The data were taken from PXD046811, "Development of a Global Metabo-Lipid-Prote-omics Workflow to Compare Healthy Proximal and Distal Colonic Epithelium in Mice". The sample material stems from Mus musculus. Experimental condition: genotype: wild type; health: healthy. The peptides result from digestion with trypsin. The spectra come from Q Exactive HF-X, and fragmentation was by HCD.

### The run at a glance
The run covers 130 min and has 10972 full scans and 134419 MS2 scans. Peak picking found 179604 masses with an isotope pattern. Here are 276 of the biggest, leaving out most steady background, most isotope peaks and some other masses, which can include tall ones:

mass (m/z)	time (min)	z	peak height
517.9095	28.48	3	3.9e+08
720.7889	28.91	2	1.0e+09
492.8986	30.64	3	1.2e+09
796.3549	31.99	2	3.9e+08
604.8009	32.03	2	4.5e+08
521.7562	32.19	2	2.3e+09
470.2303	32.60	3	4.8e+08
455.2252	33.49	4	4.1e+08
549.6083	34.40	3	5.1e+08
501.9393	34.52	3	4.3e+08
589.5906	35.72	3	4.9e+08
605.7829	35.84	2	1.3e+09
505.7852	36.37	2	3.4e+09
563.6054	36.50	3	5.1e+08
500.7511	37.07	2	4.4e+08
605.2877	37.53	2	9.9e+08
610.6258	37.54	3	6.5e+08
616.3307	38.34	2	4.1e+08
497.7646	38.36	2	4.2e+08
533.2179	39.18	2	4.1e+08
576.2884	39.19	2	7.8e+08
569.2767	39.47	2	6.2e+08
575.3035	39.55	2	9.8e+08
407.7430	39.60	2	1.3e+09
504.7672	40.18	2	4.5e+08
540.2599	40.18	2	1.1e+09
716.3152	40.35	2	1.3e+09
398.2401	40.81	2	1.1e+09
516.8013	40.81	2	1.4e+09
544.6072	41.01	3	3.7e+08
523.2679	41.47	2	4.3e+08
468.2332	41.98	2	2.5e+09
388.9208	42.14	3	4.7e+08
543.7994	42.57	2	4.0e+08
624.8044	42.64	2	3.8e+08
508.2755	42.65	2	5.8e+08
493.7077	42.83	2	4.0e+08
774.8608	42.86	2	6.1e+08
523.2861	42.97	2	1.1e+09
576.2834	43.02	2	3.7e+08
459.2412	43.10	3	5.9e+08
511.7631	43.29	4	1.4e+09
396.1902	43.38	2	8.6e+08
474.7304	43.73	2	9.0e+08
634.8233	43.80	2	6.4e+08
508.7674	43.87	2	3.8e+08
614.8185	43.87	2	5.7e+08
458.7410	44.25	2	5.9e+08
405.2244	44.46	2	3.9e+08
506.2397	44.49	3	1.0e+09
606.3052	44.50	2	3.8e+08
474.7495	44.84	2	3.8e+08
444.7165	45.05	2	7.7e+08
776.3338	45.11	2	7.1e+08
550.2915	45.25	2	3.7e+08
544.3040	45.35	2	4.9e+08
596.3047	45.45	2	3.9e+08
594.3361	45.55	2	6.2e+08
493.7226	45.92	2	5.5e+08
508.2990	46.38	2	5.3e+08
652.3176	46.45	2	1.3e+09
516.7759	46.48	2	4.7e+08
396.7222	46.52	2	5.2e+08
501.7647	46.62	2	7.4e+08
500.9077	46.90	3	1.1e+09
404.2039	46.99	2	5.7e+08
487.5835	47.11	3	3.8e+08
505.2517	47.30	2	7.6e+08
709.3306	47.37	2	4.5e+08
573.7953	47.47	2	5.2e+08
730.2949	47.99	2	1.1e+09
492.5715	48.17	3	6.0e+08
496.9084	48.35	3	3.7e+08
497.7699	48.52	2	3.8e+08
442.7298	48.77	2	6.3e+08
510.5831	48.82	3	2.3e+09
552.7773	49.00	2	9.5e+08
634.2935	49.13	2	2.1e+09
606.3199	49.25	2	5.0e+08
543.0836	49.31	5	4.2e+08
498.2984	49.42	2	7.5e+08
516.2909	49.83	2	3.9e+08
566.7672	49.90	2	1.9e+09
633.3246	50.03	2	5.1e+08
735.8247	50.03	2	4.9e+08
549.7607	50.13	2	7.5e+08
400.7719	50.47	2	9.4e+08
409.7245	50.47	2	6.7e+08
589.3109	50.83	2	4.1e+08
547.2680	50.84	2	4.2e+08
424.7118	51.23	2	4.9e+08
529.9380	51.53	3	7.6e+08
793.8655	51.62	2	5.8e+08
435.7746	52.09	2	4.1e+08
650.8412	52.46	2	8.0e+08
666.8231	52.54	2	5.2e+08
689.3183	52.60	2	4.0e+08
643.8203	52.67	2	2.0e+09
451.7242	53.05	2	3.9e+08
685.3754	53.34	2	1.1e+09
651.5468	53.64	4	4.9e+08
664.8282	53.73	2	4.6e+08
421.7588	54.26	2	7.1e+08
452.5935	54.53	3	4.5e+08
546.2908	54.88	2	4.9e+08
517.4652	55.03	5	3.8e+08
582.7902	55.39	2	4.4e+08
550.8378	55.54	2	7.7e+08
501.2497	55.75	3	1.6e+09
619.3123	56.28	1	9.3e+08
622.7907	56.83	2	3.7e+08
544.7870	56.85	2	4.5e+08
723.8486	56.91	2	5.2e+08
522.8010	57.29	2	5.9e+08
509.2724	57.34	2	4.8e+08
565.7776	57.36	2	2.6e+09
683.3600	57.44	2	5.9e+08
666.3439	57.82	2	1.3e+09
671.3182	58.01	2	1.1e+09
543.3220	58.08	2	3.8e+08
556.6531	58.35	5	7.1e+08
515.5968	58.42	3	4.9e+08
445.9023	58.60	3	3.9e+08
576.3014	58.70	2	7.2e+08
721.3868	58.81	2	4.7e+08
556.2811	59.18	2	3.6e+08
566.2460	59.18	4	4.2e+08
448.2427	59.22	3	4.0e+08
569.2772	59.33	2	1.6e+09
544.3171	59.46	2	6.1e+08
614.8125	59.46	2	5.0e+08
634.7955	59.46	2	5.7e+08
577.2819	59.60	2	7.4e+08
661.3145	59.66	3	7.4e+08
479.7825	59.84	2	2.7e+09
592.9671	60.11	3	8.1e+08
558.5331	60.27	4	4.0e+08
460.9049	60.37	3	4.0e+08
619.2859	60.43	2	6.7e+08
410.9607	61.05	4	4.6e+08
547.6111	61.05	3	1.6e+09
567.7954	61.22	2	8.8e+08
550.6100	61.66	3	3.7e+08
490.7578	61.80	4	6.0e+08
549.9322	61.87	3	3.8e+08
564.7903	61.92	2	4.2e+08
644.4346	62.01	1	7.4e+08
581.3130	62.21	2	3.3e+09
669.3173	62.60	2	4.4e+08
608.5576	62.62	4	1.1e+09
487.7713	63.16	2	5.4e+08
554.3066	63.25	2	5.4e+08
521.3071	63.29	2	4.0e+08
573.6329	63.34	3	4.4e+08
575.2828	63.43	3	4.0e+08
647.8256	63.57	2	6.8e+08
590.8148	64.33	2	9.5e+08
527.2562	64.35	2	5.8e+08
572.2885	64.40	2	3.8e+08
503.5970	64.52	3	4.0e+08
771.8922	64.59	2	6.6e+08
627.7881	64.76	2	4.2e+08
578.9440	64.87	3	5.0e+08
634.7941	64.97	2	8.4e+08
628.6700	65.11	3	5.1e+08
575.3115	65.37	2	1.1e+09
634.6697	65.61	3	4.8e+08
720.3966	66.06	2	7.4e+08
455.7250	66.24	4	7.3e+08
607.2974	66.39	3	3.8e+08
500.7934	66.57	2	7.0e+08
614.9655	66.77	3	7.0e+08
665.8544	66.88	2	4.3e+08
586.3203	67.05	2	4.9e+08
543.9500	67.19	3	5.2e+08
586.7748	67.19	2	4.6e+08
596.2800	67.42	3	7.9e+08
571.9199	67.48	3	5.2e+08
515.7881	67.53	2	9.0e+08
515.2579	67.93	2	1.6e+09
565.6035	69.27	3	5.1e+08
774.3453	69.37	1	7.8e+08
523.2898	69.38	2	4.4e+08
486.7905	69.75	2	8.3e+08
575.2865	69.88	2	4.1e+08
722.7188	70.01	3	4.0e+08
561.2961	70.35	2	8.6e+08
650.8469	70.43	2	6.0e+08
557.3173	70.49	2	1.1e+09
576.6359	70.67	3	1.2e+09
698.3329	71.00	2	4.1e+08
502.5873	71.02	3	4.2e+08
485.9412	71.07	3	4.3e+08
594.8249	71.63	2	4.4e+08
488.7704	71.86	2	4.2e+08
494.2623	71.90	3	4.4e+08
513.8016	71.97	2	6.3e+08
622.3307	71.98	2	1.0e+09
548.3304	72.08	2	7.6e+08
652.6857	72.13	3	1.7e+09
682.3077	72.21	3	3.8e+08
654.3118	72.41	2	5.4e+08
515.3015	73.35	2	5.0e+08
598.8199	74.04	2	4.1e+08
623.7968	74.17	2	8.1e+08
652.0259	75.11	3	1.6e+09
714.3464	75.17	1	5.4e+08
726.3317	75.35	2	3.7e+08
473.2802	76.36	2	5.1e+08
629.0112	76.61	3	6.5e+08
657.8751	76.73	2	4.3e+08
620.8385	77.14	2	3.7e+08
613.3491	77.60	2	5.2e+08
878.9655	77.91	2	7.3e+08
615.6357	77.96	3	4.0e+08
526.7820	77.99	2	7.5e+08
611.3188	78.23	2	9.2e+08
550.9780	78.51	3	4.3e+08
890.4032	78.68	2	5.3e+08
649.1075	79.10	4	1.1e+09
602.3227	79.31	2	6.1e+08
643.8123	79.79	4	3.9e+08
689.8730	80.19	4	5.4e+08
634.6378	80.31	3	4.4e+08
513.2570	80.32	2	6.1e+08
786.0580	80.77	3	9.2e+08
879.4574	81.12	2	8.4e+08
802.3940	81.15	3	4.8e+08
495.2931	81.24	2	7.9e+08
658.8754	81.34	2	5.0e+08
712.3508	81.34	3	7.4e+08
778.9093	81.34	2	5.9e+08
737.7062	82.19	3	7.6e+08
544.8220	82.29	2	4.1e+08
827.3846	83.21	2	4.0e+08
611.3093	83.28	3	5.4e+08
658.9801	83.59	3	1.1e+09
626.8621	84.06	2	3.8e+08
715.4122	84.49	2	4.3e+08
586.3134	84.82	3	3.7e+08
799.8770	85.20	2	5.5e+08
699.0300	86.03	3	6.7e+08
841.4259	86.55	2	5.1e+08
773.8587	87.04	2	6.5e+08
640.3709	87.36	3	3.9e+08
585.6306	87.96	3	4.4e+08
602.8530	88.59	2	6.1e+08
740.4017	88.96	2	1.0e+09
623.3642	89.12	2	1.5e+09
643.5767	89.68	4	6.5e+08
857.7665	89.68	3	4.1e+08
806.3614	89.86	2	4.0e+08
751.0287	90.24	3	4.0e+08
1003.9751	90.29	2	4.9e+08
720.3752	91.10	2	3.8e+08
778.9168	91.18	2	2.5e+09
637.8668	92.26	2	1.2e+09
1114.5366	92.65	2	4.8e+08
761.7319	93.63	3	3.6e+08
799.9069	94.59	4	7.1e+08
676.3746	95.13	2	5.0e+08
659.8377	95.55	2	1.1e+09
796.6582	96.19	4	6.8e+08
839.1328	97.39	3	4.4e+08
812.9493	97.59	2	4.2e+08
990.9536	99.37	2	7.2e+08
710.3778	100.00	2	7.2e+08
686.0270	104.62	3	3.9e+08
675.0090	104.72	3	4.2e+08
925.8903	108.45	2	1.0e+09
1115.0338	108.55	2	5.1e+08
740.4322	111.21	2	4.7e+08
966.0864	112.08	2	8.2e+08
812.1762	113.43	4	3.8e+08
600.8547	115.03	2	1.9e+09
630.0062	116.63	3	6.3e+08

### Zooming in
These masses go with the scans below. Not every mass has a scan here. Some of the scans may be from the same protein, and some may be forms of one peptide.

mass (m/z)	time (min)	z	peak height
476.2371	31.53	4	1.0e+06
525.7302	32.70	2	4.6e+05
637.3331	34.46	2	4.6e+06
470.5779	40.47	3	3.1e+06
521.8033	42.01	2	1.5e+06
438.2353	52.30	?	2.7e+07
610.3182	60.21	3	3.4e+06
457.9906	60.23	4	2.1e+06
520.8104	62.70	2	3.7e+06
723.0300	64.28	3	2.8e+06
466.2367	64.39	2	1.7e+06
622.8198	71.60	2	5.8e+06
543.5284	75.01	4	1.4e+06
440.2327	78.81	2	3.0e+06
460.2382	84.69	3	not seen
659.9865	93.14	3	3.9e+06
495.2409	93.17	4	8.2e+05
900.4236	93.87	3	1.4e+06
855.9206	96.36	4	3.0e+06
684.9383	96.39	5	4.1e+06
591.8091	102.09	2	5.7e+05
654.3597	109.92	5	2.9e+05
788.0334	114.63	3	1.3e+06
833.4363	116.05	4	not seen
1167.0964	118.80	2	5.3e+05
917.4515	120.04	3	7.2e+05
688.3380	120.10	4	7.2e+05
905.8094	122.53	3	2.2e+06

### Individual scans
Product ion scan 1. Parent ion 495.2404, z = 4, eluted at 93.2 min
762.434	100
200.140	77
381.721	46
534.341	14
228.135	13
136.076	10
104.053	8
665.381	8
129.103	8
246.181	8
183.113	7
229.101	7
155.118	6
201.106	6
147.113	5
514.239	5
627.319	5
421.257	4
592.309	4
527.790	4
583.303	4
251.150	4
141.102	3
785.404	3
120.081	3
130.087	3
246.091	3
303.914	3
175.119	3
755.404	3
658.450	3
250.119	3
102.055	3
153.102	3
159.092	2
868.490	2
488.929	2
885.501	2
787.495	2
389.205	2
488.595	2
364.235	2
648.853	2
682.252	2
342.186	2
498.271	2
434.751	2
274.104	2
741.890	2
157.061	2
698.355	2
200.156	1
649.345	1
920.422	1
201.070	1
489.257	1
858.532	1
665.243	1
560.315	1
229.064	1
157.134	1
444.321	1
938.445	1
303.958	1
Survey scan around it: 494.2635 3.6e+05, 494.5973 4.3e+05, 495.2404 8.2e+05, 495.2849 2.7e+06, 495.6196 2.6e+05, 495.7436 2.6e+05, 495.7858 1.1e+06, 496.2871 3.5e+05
Sequences that fit:
1. MNYSDAIEWLKEHDVK (high, 99%)
Fragment matches: imm E = 102.055, imm M = 104.053, y1-18 = 129.103, y1-17 = 130.087, imm Y = 136.076, y1 = 147.113, imm W = 159.092, b2-17 = 229.064, b2 = 246.091, y2 = 246.181, y7^2 = 434.751, y4 = 498.271, y8^2 = 527.790, y9-18^2 = 583.303, y9^2 = 592.309, y5 = 627.319, y10^2 = 648.853, b6 = 682.252, y12^2 = 741.890, y6 = 755.404, y13^2 = 785.404, y7 = 868.490

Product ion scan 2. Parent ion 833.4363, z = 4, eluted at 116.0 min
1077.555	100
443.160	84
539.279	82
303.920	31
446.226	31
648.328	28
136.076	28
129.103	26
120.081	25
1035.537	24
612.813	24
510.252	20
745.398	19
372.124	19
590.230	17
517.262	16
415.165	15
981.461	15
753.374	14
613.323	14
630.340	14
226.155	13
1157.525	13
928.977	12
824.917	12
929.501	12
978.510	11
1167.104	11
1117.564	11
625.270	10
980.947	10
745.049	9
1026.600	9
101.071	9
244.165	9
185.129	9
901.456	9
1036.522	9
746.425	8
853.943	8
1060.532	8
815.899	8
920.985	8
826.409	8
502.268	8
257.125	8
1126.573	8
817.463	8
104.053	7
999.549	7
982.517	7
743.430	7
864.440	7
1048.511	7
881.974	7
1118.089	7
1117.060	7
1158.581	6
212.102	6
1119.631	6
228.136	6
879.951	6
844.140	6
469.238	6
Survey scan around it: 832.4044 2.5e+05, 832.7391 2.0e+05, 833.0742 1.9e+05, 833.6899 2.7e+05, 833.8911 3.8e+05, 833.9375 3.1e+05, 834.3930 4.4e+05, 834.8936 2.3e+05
Sequences that fit:
1. TLAKDTFAATASQLHSNVVNYVQQILAPKDS (fairly high, 90%)
Fragment matches: imm Q = 101.071, imm F = 120.081, imm Y = 136.076, y4 = 446.226, y5 = 517.262, b6-17 = 613.323, b6 = 630.340, y7 = 743.430, b21^3 = 745.049, b18^2 = 928.977, b19^2 = 978.510, y9-17 = 982.517, y9 = 999.549, b20^2 = 1035.537, b21^2 = 1117.060, b21^2+i = 1117.564

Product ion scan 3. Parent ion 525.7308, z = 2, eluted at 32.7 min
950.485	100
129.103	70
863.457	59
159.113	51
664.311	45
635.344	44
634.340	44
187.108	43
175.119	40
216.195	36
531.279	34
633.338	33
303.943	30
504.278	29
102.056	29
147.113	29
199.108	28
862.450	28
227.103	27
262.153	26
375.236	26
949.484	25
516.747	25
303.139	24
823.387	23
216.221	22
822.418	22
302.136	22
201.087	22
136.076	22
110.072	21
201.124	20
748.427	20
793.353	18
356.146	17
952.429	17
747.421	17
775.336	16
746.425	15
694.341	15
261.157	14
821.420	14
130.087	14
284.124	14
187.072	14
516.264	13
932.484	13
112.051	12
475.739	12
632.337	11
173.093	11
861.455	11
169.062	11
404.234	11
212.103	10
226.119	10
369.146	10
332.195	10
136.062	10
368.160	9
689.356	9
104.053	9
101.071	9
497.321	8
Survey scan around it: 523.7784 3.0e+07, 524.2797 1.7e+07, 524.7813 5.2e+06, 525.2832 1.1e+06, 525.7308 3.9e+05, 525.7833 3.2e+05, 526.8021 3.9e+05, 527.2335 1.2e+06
Sequences that fit:
1. EGAEC[Carbamidomethyl]ELSR (high, 99%)
Fragment matches: a1 = 102.056, b2-18 = 169.062, y1 = 175.119, b2 = 187.072, y2 = 262.153, y3 = 375.236, y4 = 504.278, y5 = 664.311, y6-18 = 775.336, y6 = 793.353

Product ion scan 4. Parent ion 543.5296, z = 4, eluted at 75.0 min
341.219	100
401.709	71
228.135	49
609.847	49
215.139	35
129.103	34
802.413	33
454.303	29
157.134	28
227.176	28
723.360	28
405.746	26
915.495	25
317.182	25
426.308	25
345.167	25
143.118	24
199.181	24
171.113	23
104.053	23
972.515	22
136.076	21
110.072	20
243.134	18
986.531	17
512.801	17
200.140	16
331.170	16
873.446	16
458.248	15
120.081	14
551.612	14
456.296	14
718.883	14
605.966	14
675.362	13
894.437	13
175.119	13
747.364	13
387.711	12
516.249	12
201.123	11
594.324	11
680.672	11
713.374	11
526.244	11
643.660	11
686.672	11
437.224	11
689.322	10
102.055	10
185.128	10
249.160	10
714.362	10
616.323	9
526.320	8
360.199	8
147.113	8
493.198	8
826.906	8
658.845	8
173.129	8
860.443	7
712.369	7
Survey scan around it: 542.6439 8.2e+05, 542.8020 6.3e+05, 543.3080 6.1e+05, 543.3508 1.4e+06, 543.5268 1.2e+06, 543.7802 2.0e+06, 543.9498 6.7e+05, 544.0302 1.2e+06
Sequences that fit:
1. LEIYHQDKIHFMC[Carbamidomethyl]PLAR (high, 99%)
Fragment matches: imm E = 102.055, imm M = 104.053, imm H = 110.072, imm F = 120.081, imm Y = 136.076, y1 = 175.119, a2 = 215.139, b2 = 243.134, y4 = 456.296, y8^2 = 516.249, y13^3 = 551.612, y14^3 = 605.966, y5 = 616.323, y15^3 = 643.660, y16^3 = 686.672, y6 = 747.364, y13^2 = 826.906, y7 = 894.437

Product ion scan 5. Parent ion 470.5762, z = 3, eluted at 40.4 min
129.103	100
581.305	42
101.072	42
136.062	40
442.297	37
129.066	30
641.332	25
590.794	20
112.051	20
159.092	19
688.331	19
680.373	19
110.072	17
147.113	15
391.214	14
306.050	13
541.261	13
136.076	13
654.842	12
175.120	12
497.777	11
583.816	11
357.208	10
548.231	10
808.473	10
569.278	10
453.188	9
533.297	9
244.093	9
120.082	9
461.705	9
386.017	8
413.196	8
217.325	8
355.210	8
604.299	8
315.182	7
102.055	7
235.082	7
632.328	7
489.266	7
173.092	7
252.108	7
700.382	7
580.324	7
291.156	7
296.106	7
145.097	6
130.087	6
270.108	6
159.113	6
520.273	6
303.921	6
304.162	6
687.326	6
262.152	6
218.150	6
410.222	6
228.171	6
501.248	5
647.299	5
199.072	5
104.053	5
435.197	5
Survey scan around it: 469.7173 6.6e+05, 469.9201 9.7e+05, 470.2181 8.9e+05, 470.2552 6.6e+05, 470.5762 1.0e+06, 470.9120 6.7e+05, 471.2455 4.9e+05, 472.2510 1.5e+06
Sequences that fit:
1. GADTAWKVPEHAK (high, 99%)
Fragment matches: a2 = 101.072, imm E = 102.055, imm H = 110.072, b2 = 129.066, y1-18 = 129.103, y1-17 = 130.087, y1 = 147.113, imm W = 159.092, y2 = 218.150, b3 = 244.093, y5^2 = 291.156, y3 = 355.210, PEHA internal = 435.197, y8-17^2 = 489.266, y8^2 = 497.777, y9^2 = 533.297, y5 = 581.305, y10^2 = 583.816, y11-18^2 = 632.328, y11^2 = 641.332, y6 = 680.373, y7 = 808.473

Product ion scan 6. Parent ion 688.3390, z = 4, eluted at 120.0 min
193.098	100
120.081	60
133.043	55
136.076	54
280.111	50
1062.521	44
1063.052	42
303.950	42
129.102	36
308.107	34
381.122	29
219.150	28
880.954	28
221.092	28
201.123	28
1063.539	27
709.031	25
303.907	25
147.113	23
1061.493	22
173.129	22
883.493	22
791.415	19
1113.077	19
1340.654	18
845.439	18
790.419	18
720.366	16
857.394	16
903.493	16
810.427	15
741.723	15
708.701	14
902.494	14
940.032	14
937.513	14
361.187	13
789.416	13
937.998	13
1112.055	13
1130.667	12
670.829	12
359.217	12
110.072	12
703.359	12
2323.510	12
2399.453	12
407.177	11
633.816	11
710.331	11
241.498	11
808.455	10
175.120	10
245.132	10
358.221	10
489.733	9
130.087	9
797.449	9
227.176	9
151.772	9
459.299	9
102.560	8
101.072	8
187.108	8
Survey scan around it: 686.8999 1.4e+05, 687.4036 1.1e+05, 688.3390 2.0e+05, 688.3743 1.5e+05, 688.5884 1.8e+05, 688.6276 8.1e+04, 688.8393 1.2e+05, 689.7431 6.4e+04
Sequences that fit:
1. GYC[Carbamidomethyl]FVSYLAHLVGDQDQFDKFLK (fairly high, 90%)
Fragment matches: imm Q = 101.072, imm H = 110.072, imm F = 120.081, y1-18 = 129.102, y1-17 = 130.087, imm C(cam) = 133.043, imm Y = 136.076, y1 = 147.113, a2 = 193.098, b2 = 221.092, b3 = 381.122, C[Carbamidomethyl]FV internal = 407.177, y10-17^2 = 633.816, y11^2 = 670.829, y18^3 = 708.701, y18^3+i = 709.031, y12^2 = 720.366, y19^3 = 741.723, y6 = 797.449, y14^2 = 845.439, y15^2 = 880.954, b9 = 1061.493, y18^2 = 1062.521, y19^2 = 1112.055, y11 = 1340.654

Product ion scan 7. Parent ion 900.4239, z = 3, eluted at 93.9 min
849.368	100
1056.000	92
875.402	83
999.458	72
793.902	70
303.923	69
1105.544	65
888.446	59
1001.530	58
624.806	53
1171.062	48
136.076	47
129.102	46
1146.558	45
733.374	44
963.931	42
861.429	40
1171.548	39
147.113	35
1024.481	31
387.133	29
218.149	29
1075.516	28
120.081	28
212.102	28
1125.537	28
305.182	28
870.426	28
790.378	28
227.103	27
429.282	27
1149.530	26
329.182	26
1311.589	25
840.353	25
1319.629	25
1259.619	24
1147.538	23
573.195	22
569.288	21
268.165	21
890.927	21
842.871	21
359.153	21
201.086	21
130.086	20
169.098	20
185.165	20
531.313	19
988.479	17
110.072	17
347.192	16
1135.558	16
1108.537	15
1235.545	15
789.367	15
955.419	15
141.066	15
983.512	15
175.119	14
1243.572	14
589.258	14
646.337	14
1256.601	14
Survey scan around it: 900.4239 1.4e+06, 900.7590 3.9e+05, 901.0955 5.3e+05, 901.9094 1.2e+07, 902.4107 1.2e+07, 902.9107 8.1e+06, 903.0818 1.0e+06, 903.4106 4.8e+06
Sequences that fit:
1. GTAEMVLAELYVSDREGNDATGDGTK (fairly high, 90%)
Fragment matches: y1-18 = 129.102, y1-17 = 130.086, imm Y = 136.076, b2-18 = 141.066, y1 = 147.113, b3-18 = 212.102, y3 = 305.182, b4 = 359.153, b6 = 589.258, y16^2 = 842.871, y18-17^2 = 955.419, y18^2 = 963.931, y19^2 = 999.458, y20^2 = 1056.000, y21^2 = 1105.544, y22^2 = 1171.062, b12-18 = 1259.619
Likely co-fragmented peptide: SPDVGLYGVIPEC[Carbamidomethyl]GETYQSDLAEAK [z=3] - y2 = 218.149, y3 = 347.192, y5 = 531.313, b6 = 569.288, y6 = 646.337, y7 = 733.374, y8 = 861.429, b9 = 888.446, b10 = 1001.530, y10 = 1125.537

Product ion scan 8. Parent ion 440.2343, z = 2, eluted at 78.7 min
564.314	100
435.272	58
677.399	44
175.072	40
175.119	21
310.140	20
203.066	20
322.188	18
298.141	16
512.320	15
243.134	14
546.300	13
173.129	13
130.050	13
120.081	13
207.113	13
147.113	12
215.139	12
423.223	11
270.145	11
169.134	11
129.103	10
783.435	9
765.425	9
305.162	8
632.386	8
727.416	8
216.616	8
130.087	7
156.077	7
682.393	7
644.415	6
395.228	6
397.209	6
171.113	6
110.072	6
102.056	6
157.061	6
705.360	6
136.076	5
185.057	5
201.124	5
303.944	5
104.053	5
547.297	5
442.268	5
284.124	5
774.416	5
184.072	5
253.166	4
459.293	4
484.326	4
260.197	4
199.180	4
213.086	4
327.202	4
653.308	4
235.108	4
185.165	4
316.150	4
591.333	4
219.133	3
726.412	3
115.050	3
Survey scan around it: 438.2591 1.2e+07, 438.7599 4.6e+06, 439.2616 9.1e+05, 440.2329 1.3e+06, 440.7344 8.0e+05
Sequences that fit:
1. DSLELFR (high, 99%)
Fragment matches: imm E = 102.056, imm F = 120.081, SL-28 internal = 173.129, a2 = 175.072, y1 = 175.119, b2-18 = 185.057, SL internal = 201.124, b2 = 203.066, LE-28 internal = 215.139, LE internal = 243.134, b3-18 = 298.141, y2-17 = 305.162, b3 = 316.150, y2 = 322.188, y3 = 435.272, y4-18 = 546.300, y4 = 564.314, y5 = 677.399

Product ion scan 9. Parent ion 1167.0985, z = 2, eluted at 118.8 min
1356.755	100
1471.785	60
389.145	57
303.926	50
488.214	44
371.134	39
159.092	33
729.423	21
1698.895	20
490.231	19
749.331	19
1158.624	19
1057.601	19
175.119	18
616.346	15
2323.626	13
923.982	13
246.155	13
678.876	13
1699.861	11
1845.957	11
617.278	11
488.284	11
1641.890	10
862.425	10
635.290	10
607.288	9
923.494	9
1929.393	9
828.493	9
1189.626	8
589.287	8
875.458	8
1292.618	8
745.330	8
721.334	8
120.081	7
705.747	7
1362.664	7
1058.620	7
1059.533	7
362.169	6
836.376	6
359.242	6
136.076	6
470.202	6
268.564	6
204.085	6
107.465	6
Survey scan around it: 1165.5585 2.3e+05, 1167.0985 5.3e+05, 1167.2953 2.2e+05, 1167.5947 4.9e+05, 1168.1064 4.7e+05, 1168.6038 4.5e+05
Sequences that fit:
1. DSWVFGGIDPTTGTAVLQEIAR (high, 99%)
Fragment matches: imm F = 120.081, imm W = 159.092, y1 = 175.119, y2 = 246.155, y3 = 359.242, b3-18 = 371.134, b3 = 389.145, b4-18 = 470.202, b4 = 488.214, y4 = 488.284, a5 = 607.288, y5 = 616.346, b5-18 = 617.278, b5 = 635.290, y13^2 = 678.876, a7 = 721.334, y6 = 729.423, b7 = 749.331, y7 = 828.493, b8 = 862.425, y18^2 = 923.494, y10 = 1057.601, y13 = 1356.755, y14 = 1471.785, y16 = 1641.890, y17 = 1698.895, b17-18 = 1699.861, y18 = 1845.957

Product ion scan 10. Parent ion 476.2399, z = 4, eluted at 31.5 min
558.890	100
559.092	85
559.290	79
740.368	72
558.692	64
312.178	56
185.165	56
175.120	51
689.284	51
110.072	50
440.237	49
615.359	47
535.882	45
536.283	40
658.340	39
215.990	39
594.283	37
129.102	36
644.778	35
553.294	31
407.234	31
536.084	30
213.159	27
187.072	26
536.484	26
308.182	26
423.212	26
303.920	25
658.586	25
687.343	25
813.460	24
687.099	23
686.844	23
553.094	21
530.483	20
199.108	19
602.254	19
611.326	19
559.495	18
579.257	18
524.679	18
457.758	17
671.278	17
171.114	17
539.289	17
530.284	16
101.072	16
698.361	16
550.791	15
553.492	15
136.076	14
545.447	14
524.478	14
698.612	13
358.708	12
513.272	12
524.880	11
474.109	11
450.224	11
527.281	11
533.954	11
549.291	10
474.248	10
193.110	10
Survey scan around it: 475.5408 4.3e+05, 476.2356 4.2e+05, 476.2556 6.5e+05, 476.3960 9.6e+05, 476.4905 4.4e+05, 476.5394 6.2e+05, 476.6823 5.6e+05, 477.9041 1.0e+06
Sequences that fit:
1. TDRGGDSIGETPTPGASKR (fairly high, 90%)
Fragment matches: y1 = 175.120, y6^2 = 308.182, y7^2 = 358.708, y8^2 = 407.234, y9^2 = 457.758, y10-18^2 = 513.272, y11^2 = 550.791, b6 = 602.254, y6 = 615.359, b7-18 = 671.278, b7 = 689.284, y8 = 813.460

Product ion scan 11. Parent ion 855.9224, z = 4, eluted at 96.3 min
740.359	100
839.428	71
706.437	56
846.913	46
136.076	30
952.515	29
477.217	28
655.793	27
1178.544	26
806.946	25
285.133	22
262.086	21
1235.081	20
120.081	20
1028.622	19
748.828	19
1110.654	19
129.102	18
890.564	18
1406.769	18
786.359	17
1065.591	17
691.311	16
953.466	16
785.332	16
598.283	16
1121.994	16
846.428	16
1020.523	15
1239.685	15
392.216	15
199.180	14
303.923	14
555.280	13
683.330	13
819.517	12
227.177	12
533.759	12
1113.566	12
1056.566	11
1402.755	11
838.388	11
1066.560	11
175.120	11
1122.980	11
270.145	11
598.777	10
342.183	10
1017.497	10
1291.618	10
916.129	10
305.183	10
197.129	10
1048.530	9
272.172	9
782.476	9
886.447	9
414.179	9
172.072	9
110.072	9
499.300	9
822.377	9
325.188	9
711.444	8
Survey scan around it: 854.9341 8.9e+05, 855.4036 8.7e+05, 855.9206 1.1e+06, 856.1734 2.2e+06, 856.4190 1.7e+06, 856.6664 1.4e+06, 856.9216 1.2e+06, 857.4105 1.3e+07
Sequences that fit:
1. FHEFHSPALEDADFENKPMILLVGQYSTGK (high, 99%)
Fragment matches: imm H = 110.072, imm F = 120.081, y1-18 = 129.102, imm Y = 136.076, IL-28 internal = 199.180, IL internal = 227.177, b2 = 285.133, y3 = 305.183, PMI internal = 342.183, y4 = 392.216, b3 = 414.179, b8^2 = 477.217, b9^2 = 533.759, y5 = 555.280, b10^2 = 598.283, b11^2 = 655.793, y6 = 683.330, b12^2 = 691.311, y7 = 740.359, b13^2 = 748.828, b6 = 785.332, y8 = 839.428, y9 = 952.515, y18^2 = 1020.523, y10 = 1065.591, y20^2 = 1113.566, b19^2 = 1121.994, b20^2 = 1178.544, b21^2 = 1235.081, b22^2 = 1291.618, y13 = 1406.769

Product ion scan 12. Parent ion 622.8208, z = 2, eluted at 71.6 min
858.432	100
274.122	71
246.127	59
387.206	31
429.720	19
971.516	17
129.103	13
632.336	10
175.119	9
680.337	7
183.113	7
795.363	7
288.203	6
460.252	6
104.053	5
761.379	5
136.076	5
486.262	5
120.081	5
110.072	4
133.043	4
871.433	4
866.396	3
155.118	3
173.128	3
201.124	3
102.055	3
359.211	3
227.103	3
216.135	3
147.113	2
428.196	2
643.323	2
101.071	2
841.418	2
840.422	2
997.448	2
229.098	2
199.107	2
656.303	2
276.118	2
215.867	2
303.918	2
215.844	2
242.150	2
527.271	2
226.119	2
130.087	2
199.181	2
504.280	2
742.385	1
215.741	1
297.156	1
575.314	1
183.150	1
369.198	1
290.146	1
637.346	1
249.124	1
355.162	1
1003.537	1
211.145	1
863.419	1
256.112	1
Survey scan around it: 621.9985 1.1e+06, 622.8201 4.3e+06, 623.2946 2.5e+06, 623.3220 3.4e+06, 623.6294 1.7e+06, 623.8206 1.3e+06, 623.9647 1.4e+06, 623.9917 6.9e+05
Sequences that fit:
1. C[Carbamidomethyl]LLPEGASELR (high, 99%)
Fragment matches: imm E = 102.055, a1 = 133.043, y1 = 175.119, LP-28 internal = 183.150, PE-28 internal = 199.107, LP internal = 211.145, PE internal = 227.103, a2 = 246.127, b2-18 = 256.112, b2 = 274.122, y2 = 288.203, PEGA internal = 355.162, a3 = 359.211, b3-18 = 369.198, b3 = 387.206, y8^2 = 429.720, y9^2 = 486.262, y4 = 504.280, y5 = 575.314, y6 = 632.336, y7 = 761.379, y8-18 = 840.422, y8 = 858.432, y9 = 971.516

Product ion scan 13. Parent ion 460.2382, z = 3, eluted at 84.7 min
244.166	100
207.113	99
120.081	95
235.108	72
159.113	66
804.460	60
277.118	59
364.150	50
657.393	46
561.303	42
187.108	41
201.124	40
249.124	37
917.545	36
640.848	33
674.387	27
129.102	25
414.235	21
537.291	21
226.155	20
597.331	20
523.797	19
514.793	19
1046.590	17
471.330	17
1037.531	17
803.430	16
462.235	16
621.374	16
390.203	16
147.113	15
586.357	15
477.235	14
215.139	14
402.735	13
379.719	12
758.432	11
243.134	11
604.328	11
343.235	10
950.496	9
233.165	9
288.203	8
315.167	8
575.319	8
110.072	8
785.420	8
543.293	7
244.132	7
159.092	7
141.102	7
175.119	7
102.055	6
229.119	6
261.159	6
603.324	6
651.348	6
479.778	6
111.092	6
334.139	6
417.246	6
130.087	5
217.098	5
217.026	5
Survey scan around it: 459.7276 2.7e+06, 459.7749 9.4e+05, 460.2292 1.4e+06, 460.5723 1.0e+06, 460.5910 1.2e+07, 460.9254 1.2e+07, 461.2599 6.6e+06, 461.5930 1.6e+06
Sequences that fit:
1. FDALEEVSAELR (medium, 70%)
Fragment matches: imm E = 102.055, imm F = 120.081, y1 = 175.119, a2 = 235.108, y2 = 288.203, b3 = 334.139, y3 = 417.246, y5 = 575.319, y6 = 674.387, y7-18 = 785.420, y7 = 803.430

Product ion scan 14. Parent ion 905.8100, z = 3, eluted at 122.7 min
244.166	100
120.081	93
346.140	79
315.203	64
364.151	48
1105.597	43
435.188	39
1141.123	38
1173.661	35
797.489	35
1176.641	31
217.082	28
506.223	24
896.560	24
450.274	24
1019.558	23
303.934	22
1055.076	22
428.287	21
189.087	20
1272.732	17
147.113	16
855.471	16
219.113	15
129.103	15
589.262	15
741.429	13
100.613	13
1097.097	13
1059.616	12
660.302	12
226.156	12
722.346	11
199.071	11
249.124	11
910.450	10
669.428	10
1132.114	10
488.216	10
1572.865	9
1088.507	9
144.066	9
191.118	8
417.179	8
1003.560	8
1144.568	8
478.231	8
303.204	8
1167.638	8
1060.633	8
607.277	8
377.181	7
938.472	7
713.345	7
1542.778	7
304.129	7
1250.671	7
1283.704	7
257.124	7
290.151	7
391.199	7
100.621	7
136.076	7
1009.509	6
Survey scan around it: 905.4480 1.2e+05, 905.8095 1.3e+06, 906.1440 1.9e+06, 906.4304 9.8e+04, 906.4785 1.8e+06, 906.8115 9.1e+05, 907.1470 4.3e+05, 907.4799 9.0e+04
Sequences that fit:
1. DTFAATASQLHSNVVNYVQQILAPK (high, 99%)
Fragment matches: imm F = 120.081, y1-18 = 129.103, imm Y = 136.076, y1 = 147.113, a2 = 189.087, FA-28 internal = 191.118, b2-18 = 199.071, b2 = 217.082, FA internal = 219.113, y2-18 = 226.156, y2 = 244.166, TF internal = 249.124, QQ internal = 257.124, FAA internal = 290.151, y3 = 315.203, b3-18 = 346.140, b3 = 364.151, VNY internal = 377.181, YVQ internal = 391.199, b4-18 = 417.179, y4 = 428.287, b4 = 435.188, a5 = 478.231, b5-18 = 488.216, b5 = 506.223, b6-18 = 589.262, b6 = 607.277, b7-18 = 660.302, y6 = 669.428, b14-18^2 = 713.345, b14^2 = 722.346, y7 = 797.489, y15^2 = 855.471, y8 = 896.560, y18^2 = 1019.558, y19^2 = 1055.076, y9 = 1059.616, y20-17^2 = 1097.097, y20^2 = 1105.597, y21-18^2 = 1132.114, y21^2 = 1141.123, b21^2 = 1144.568, y22-18^2 = 1167.638, y10 = 1173.661, y22^2 = 1176.641, y11 = 1272.732, y14 = 1572.865

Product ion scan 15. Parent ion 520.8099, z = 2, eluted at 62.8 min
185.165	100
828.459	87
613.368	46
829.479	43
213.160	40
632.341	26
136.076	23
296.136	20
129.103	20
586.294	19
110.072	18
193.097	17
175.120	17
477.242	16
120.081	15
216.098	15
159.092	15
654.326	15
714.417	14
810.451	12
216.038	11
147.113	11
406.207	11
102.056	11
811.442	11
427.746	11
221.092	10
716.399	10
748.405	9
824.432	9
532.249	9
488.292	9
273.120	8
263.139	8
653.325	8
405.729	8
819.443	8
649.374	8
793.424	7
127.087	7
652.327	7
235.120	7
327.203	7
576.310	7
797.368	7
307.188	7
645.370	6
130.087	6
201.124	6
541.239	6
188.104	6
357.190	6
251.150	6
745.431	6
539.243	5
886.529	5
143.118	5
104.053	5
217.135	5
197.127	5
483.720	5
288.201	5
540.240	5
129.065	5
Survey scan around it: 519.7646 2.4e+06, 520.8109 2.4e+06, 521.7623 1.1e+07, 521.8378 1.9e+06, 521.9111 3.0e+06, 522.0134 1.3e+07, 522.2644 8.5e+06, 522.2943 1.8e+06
Sequences that fit:
1. VINTPEVLR (low, 40%)
Fragment matches: imm E = 102.056, y1 = 175.120, a2 = 185.165, b2 = 213.160, y2 = 288.201, y5^2 = 307.188, b3 = 327.203, y7-18^2 = 405.729, y5 = 613.368, y6 = 714.417, y7-18 = 810.451, y7 = 828.459

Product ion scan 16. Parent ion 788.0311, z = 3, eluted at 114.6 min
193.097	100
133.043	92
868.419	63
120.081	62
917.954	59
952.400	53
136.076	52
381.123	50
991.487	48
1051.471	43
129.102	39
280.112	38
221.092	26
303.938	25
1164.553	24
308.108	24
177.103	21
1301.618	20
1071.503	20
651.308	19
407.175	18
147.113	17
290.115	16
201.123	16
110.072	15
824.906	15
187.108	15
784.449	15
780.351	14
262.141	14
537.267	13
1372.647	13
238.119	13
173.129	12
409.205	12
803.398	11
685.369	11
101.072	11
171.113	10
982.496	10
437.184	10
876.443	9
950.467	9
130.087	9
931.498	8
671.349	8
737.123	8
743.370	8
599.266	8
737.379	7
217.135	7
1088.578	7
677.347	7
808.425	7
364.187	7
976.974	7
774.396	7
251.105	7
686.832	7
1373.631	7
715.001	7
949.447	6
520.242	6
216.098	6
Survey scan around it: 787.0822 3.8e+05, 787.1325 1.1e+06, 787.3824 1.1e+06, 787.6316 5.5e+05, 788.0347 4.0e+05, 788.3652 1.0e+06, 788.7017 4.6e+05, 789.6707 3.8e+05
Compared with scan 6, this peptide measures about 388.26 Da lighter. Shared peaks include that scan's b2, b3 and y1. Shifted by that mass, divided by the ion's charge: scan 6's y11 to 952.400 (y8 here), y14^2 to 651.308 (y11^2 here), y15^2 to 686.832 (y12^2 here).
Sequences that fit:
1. GYC[Carbamidomethyl]FVSYLAHLVGDQDQFDK (high, 99%)
Fragment matches: imm Q = 101.072, imm H = 110.072, imm F = 120.081, y1-18 = 129.102, y1-17 = 130.087, imm C(cam) = 133.043, imm Y = 136.076, y1 = 147.113, VS internal = 187.108, a2 = 193.097, b2 = 221.092, SY internal = 251.105, y2 = 262.141, C[Carbamidomethyl]F-28 internal = 280.112, C[Carbamidomethyl]F internal = 308.108, SYL internal = 364.187, b3 = 381.123, C[Carbamidomethyl]FV internal = 407.175, y3 = 409.205, y4-17 = 520.242, y4 = 537.267, y11^2 = 651.308, y12^2 = 686.832, y13^2 = 743.370, y6 = 780.351, y14^2 = 824.906, y15^2 = 868.419, y16^2 = 917.954, y8 = 952.400, y17^2 = 991.487, y9 = 1051.471, y18^2 = 1071.503, y10 = 1164.553, y11 = 1301.618, y12 = 1372.647

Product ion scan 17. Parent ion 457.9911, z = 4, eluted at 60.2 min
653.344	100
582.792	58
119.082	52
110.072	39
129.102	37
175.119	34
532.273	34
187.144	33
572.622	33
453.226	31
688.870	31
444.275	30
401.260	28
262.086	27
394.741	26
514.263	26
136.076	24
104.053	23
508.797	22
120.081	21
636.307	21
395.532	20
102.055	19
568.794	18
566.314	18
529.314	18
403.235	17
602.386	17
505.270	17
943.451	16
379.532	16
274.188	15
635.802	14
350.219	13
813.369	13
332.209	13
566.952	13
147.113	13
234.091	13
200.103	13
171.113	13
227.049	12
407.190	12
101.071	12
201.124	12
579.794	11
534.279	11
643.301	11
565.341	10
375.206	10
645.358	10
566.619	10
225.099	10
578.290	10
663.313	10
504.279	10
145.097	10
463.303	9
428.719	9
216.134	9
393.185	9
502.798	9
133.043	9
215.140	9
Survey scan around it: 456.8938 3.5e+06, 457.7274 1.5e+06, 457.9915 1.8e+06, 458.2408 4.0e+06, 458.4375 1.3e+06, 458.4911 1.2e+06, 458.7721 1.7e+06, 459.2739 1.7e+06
Sequences that fit:
1. LDSHSC[Carbamidomethyl]LEVTAATLRR (high, 99%)
Fragment matches: imm E = 102.055, imm H = 110.072, imm C(cam) = 133.043, y1 = 175.119, a2 = 201.124, y7^2 = 394.741, y8^2 = 444.275, y13^3 = 505.270, y9^2 = 508.797, y14^3 = 534.279, y10^2 = 565.341, y15^3 = 572.622, y11^2 = 645.358, y12^2 = 688.870

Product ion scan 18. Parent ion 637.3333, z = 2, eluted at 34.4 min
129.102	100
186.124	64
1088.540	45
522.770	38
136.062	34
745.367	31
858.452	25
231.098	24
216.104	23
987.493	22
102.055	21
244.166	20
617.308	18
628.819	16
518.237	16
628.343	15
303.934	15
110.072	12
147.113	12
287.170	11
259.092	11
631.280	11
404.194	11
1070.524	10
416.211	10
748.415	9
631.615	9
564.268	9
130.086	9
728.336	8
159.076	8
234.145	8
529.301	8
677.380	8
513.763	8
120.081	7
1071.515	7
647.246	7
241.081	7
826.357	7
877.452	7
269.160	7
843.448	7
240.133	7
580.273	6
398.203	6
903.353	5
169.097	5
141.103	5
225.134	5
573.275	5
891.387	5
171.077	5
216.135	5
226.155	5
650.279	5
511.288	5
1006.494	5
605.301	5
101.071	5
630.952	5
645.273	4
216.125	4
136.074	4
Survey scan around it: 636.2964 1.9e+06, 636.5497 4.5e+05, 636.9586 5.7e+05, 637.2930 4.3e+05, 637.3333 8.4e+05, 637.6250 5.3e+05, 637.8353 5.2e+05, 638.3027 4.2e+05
Sequences that fit:
1. GKTEIQVNC[Carbamidomethyl]PK (high, 99%)
Fragment matches: imm Q = 101.071, imm E = 102.055, y1-18 = 129.102, y1-17 = 130.086, y1 = 147.113, b2-17 = 169.097, b2 = 186.124, y2-18 = 226.155, TE internal = 231.098, y2 = 244.166, b3-18 = 269.160, b3 = 287.170, b4-18 = 398.203, y3 = 404.194, b4 = 416.211, b5-18 = 511.288, y4 = 518.237, b5 = 529.301, y5 = 617.308, precursor-17^2 = 628.819, y6-17 = 728.336, y6 = 745.367, y7 = 858.452, y8 = 987.493, y9-18 = 1070.524, y9-17 = 1071.515, y9 = 1088.540

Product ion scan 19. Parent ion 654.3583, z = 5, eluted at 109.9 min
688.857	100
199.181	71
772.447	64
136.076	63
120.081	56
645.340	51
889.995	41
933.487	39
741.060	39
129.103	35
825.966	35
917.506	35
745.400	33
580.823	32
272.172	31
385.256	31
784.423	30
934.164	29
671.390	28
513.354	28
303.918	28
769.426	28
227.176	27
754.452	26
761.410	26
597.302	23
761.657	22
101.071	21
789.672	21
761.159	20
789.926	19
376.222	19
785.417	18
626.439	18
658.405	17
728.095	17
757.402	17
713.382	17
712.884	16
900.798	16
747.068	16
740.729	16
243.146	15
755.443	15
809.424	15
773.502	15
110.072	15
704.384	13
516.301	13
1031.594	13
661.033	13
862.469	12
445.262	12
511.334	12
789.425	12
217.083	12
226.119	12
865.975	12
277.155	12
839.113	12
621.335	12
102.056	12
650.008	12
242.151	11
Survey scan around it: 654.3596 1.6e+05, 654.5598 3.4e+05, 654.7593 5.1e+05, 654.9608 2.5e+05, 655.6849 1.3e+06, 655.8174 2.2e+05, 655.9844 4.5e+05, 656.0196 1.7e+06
Sequences that fit:
1. LLNKVDAYIQEHLLQISEEEEFLKLPR (high, 99%)
Fragment matches: imm Q = 101.071, imm E = 102.056, imm H = 110.072, imm F = 120.081, imm Y = 136.076, a2 = 199.181, SE internal = 217.083, b2 = 227.176, IQ internal = 242.151, NK internal = 243.146, y2 = 272.172, YI internal = 277.155, y3 = 385.256, y4 = 513.354, y8^2 = 516.301, y9^2 = 580.823, y5 = 626.439, y10^2 = 645.340, y16^3 = 661.033, y11^2 = 688.857, b12^2 = 712.884, b12^2+i = 713.382, y12^2 = 745.400, b7 = 754.452, b13^2 = 769.426, y6 = 773.502, y19^3 = 784.423, b20^3 = 789.425, y13^2 = 809.424, b14^2 = 825.966, y21^3 = 862.469, y14^2 = 865.975, b15^2 = 889.995, y22^3 = 900.798, b8 = 917.506, y8 = 1031.594

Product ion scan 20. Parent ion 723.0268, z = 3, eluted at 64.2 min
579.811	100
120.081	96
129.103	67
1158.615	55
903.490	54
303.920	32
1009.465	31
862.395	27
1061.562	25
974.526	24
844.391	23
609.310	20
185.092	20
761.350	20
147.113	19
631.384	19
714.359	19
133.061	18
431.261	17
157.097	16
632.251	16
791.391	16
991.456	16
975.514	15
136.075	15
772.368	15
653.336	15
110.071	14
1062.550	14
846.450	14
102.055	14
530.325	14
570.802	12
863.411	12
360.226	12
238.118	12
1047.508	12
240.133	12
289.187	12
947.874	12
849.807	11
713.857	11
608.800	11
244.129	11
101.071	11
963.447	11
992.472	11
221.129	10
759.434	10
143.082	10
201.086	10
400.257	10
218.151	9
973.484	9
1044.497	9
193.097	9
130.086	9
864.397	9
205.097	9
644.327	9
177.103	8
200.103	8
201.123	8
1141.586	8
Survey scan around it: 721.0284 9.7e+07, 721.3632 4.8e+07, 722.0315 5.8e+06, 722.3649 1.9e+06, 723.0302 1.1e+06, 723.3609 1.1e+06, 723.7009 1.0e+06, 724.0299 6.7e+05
Sequences that fit:
1. SMKEEGVTFPSAGSQTVAAAAK (high, 99%)
Fragment matches: imm Q = 101.071, imm E = 102.055, imm F = 120.081, y1-18 = 129.103, y1-17 = 130.086, AA internal = 143.082, y1 = 147.113, GV internal = 157.097, PS internal = 185.092, y2-17 = 201.123, y2 = 218.151, y3 = 289.187, y4 = 360.226, y5 = 431.261, y6 = 530.325, y13-18^2 = 570.802, y13^2 = 579.811, y7 = 631.384, y14^2 = 653.336, y8 = 759.434, b7 = 761.350, b8-18 = 844.391, b8 = 862.395, y10 = 903.490, y11 = 974.526, b9-18 = 991.456, b9 = 1009.465, y12 = 1061.562, y13-17 = 1141.586, y13 = 1158.615

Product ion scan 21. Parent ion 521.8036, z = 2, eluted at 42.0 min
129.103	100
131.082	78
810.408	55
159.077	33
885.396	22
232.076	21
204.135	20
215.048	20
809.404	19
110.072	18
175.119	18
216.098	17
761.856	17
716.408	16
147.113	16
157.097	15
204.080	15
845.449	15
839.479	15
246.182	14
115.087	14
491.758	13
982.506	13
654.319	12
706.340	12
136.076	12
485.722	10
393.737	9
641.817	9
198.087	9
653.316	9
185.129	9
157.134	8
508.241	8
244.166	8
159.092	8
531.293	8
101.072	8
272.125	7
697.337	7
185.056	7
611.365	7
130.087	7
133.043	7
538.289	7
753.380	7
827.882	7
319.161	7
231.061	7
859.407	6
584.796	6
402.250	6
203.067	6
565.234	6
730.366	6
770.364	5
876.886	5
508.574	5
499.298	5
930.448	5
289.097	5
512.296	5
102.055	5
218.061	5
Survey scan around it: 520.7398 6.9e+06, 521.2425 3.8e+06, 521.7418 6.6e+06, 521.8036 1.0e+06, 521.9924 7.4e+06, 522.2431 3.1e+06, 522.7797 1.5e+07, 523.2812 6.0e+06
Sequences that fit:
1. RGAGVAVLDGK (fairly high, 90%)
Fragment matches: y1-18 = 129.103, y1-17 = 130.087, y1 = 147.113, y2 = 204.135, y3 = 319.161, b6 = 512.296, b7 = 611.365, b9 = 839.479
Likely co-fragmented peptide: SAGVDDQENWHEGKENIR [z=4] - b2 = 159.077, y1 = 175.119, b3 = 216.098, y3 = 402.250, y4 = 531.293, y6 = 716.408, y7 = 845.449, y8 = 982.506

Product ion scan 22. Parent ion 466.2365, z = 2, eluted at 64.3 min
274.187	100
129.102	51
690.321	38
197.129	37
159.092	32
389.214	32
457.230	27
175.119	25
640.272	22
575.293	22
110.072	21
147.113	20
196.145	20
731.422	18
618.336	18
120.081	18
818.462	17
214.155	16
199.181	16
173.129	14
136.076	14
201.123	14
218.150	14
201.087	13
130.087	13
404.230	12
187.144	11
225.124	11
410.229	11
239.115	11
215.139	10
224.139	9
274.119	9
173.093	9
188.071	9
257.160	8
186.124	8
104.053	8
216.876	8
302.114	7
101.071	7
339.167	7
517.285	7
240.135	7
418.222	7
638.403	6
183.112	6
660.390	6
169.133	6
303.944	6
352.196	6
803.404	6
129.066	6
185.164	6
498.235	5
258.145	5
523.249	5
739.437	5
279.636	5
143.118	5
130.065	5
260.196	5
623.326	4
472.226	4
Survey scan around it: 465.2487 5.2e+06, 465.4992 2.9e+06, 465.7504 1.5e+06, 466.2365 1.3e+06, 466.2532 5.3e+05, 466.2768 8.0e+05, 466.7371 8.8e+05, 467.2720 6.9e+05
Sequences that fit:
1. QLDWDVR (high, 99%)
Fragment matches: a1 = 101.071, imm W = 159.092, y1 = 175.119, a2 = 214.155, b2-18 = 224.139, b2-17 = 225.124, y2-17 = 257.160, DW-28 internal = 274.119, y2 = 274.187, y4-17^2 = 279.636, DW internal = 302.114, b3-18 = 339.167, y3 = 389.214, precursor-18^2 = 457.230, y4 = 575.293, b5-18 = 640.272, y5 = 690.321, y6 = 803.404

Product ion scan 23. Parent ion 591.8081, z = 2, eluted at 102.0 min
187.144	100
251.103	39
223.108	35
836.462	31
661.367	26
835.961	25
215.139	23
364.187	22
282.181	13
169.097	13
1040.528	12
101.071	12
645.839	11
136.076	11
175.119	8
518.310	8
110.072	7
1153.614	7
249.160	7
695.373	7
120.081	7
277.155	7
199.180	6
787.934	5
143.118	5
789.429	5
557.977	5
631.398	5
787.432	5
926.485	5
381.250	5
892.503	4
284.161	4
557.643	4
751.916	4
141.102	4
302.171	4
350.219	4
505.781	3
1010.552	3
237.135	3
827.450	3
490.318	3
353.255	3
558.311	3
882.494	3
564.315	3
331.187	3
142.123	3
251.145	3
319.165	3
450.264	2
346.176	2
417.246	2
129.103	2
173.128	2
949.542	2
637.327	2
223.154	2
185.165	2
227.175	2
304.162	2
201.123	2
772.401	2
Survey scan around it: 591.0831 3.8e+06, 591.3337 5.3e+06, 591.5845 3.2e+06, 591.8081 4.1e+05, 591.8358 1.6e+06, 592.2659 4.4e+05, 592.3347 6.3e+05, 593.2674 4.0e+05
Sequences that fit:
1. TVYLKSSDNR (low, 45%)
Fragment matches: imm Y = 136.076, a2 = 173.128, y1 = 175.119, b2 = 201.123, b3-18 = 346.176, b3 = 364.187
Likely co-fragmented peptide: TLSYLLPAIVHINHQPFLER [z=4] - b2 = 215.139, b3 = 302.171, y2 = 304.162, y3 = 417.246, y4 = 564.315, y5 = 661.367, y6 = 789.429, y7 = 926.485, y8 = 1040.528, y9 = 1153.614

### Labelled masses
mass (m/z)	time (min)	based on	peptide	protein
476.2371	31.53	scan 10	TDRGGDSIGETPTPGASKR	Sf3b1
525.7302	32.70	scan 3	EGAEC[Carbamidomethyl]ELSR	Stim2
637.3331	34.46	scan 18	GKTEIQVNC[Carbamidomethyl]PK	Sypl1
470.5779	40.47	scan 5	GADTAWKVPEHAK	Mrpl58
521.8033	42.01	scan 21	RGAGVAVLDGK	Ivns1abp
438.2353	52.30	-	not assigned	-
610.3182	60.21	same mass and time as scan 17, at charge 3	LDSHSC[Carbamidomethyl]LEVTAATLRR	Rnpep
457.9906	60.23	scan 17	LDSHSC[Carbamidomethyl]LEVTAATLRR	Rnpep
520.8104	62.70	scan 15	VINTPEVLR (only a guess)	Ehd4, if the peptide is right
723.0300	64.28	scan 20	SMKEEGVTFPSAGSQTVAAAAK	Stam2
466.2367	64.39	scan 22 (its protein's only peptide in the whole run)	QLDWDVR	Cers6 (rests on one peptide)
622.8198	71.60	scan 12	C[Carbamidomethyl]LLPEGASELR	Rnpep
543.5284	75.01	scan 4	LEIYHQDKIHFMC[Carbamidomethyl]PLAR	Tex264
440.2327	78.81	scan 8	DSLELFR	Psmd5
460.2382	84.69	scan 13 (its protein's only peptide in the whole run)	FDALEEVSAELR (uncertain)	Dnah6, if the peptide is right (rests on one peptide)
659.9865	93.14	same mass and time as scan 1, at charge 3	MNYSDAIEWLKEHDVK	Nars1
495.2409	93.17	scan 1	MNYSDAIEWLKEHDVK	Nars1
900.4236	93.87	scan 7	GTAEMVLAELYVSDREGNDATGDGTK	Nars1
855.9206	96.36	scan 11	FHEFHSPALEDADFENKPMILLVGQYSTGK	Ehd4
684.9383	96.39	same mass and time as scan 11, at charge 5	FHEFHSPALEDADFENKPMILLVGQYSTGK	Ehd4
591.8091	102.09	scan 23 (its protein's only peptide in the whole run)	TVYLKSSDNR (only a guess)	Sema4d, if the peptide is right (rests on one peptide)
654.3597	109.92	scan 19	LLNKVDAYIQEHLLQISEEEEFLKLPR	Ivns1abp
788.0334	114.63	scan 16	GYC[Carbamidomethyl]FVSYLAHLVGDQDQFDK	Rnpep
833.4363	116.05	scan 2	TLAKDTFAATASQLHSNVVNYVQQILAPKDS	Rnpep
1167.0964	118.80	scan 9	DSWVFGGIDPTTGTAVLQEIAR	Naalad2
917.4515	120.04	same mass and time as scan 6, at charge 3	GYC[Carbamidomethyl]FVSYLAHLVGDQDQFDKFLK	Rnpep
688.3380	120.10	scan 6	GYC[Carbamidomethyl]FVSYLAHLVGDQDQFDKFLK	Rnpep
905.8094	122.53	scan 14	DTFAATASQLHSNVVNYVQQILAPK	Rnpep

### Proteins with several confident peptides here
- Scans 1 and 7: 2 peptides of Asparagine--tRNA ligase, cytoplasmic (Nars1, Q8BP47). These scans cover residues 8-33 and 402-417 of its 559 residues.
- Scans 2, 6, 12, 14, 16 and 17: 6 peptides of Aminopeptidase B (Rnpep, Q8VCT3). These scans cover residues 69-95, 417-439 and 620-650 of its 650 residues.
- Scans 19 and 21: 2 peptides of Influenza virus NS1A-binding protein homolog (Ivns1abp, Q920Q8). These scans cover residues 149-175 and 550-560 of its 642 residues.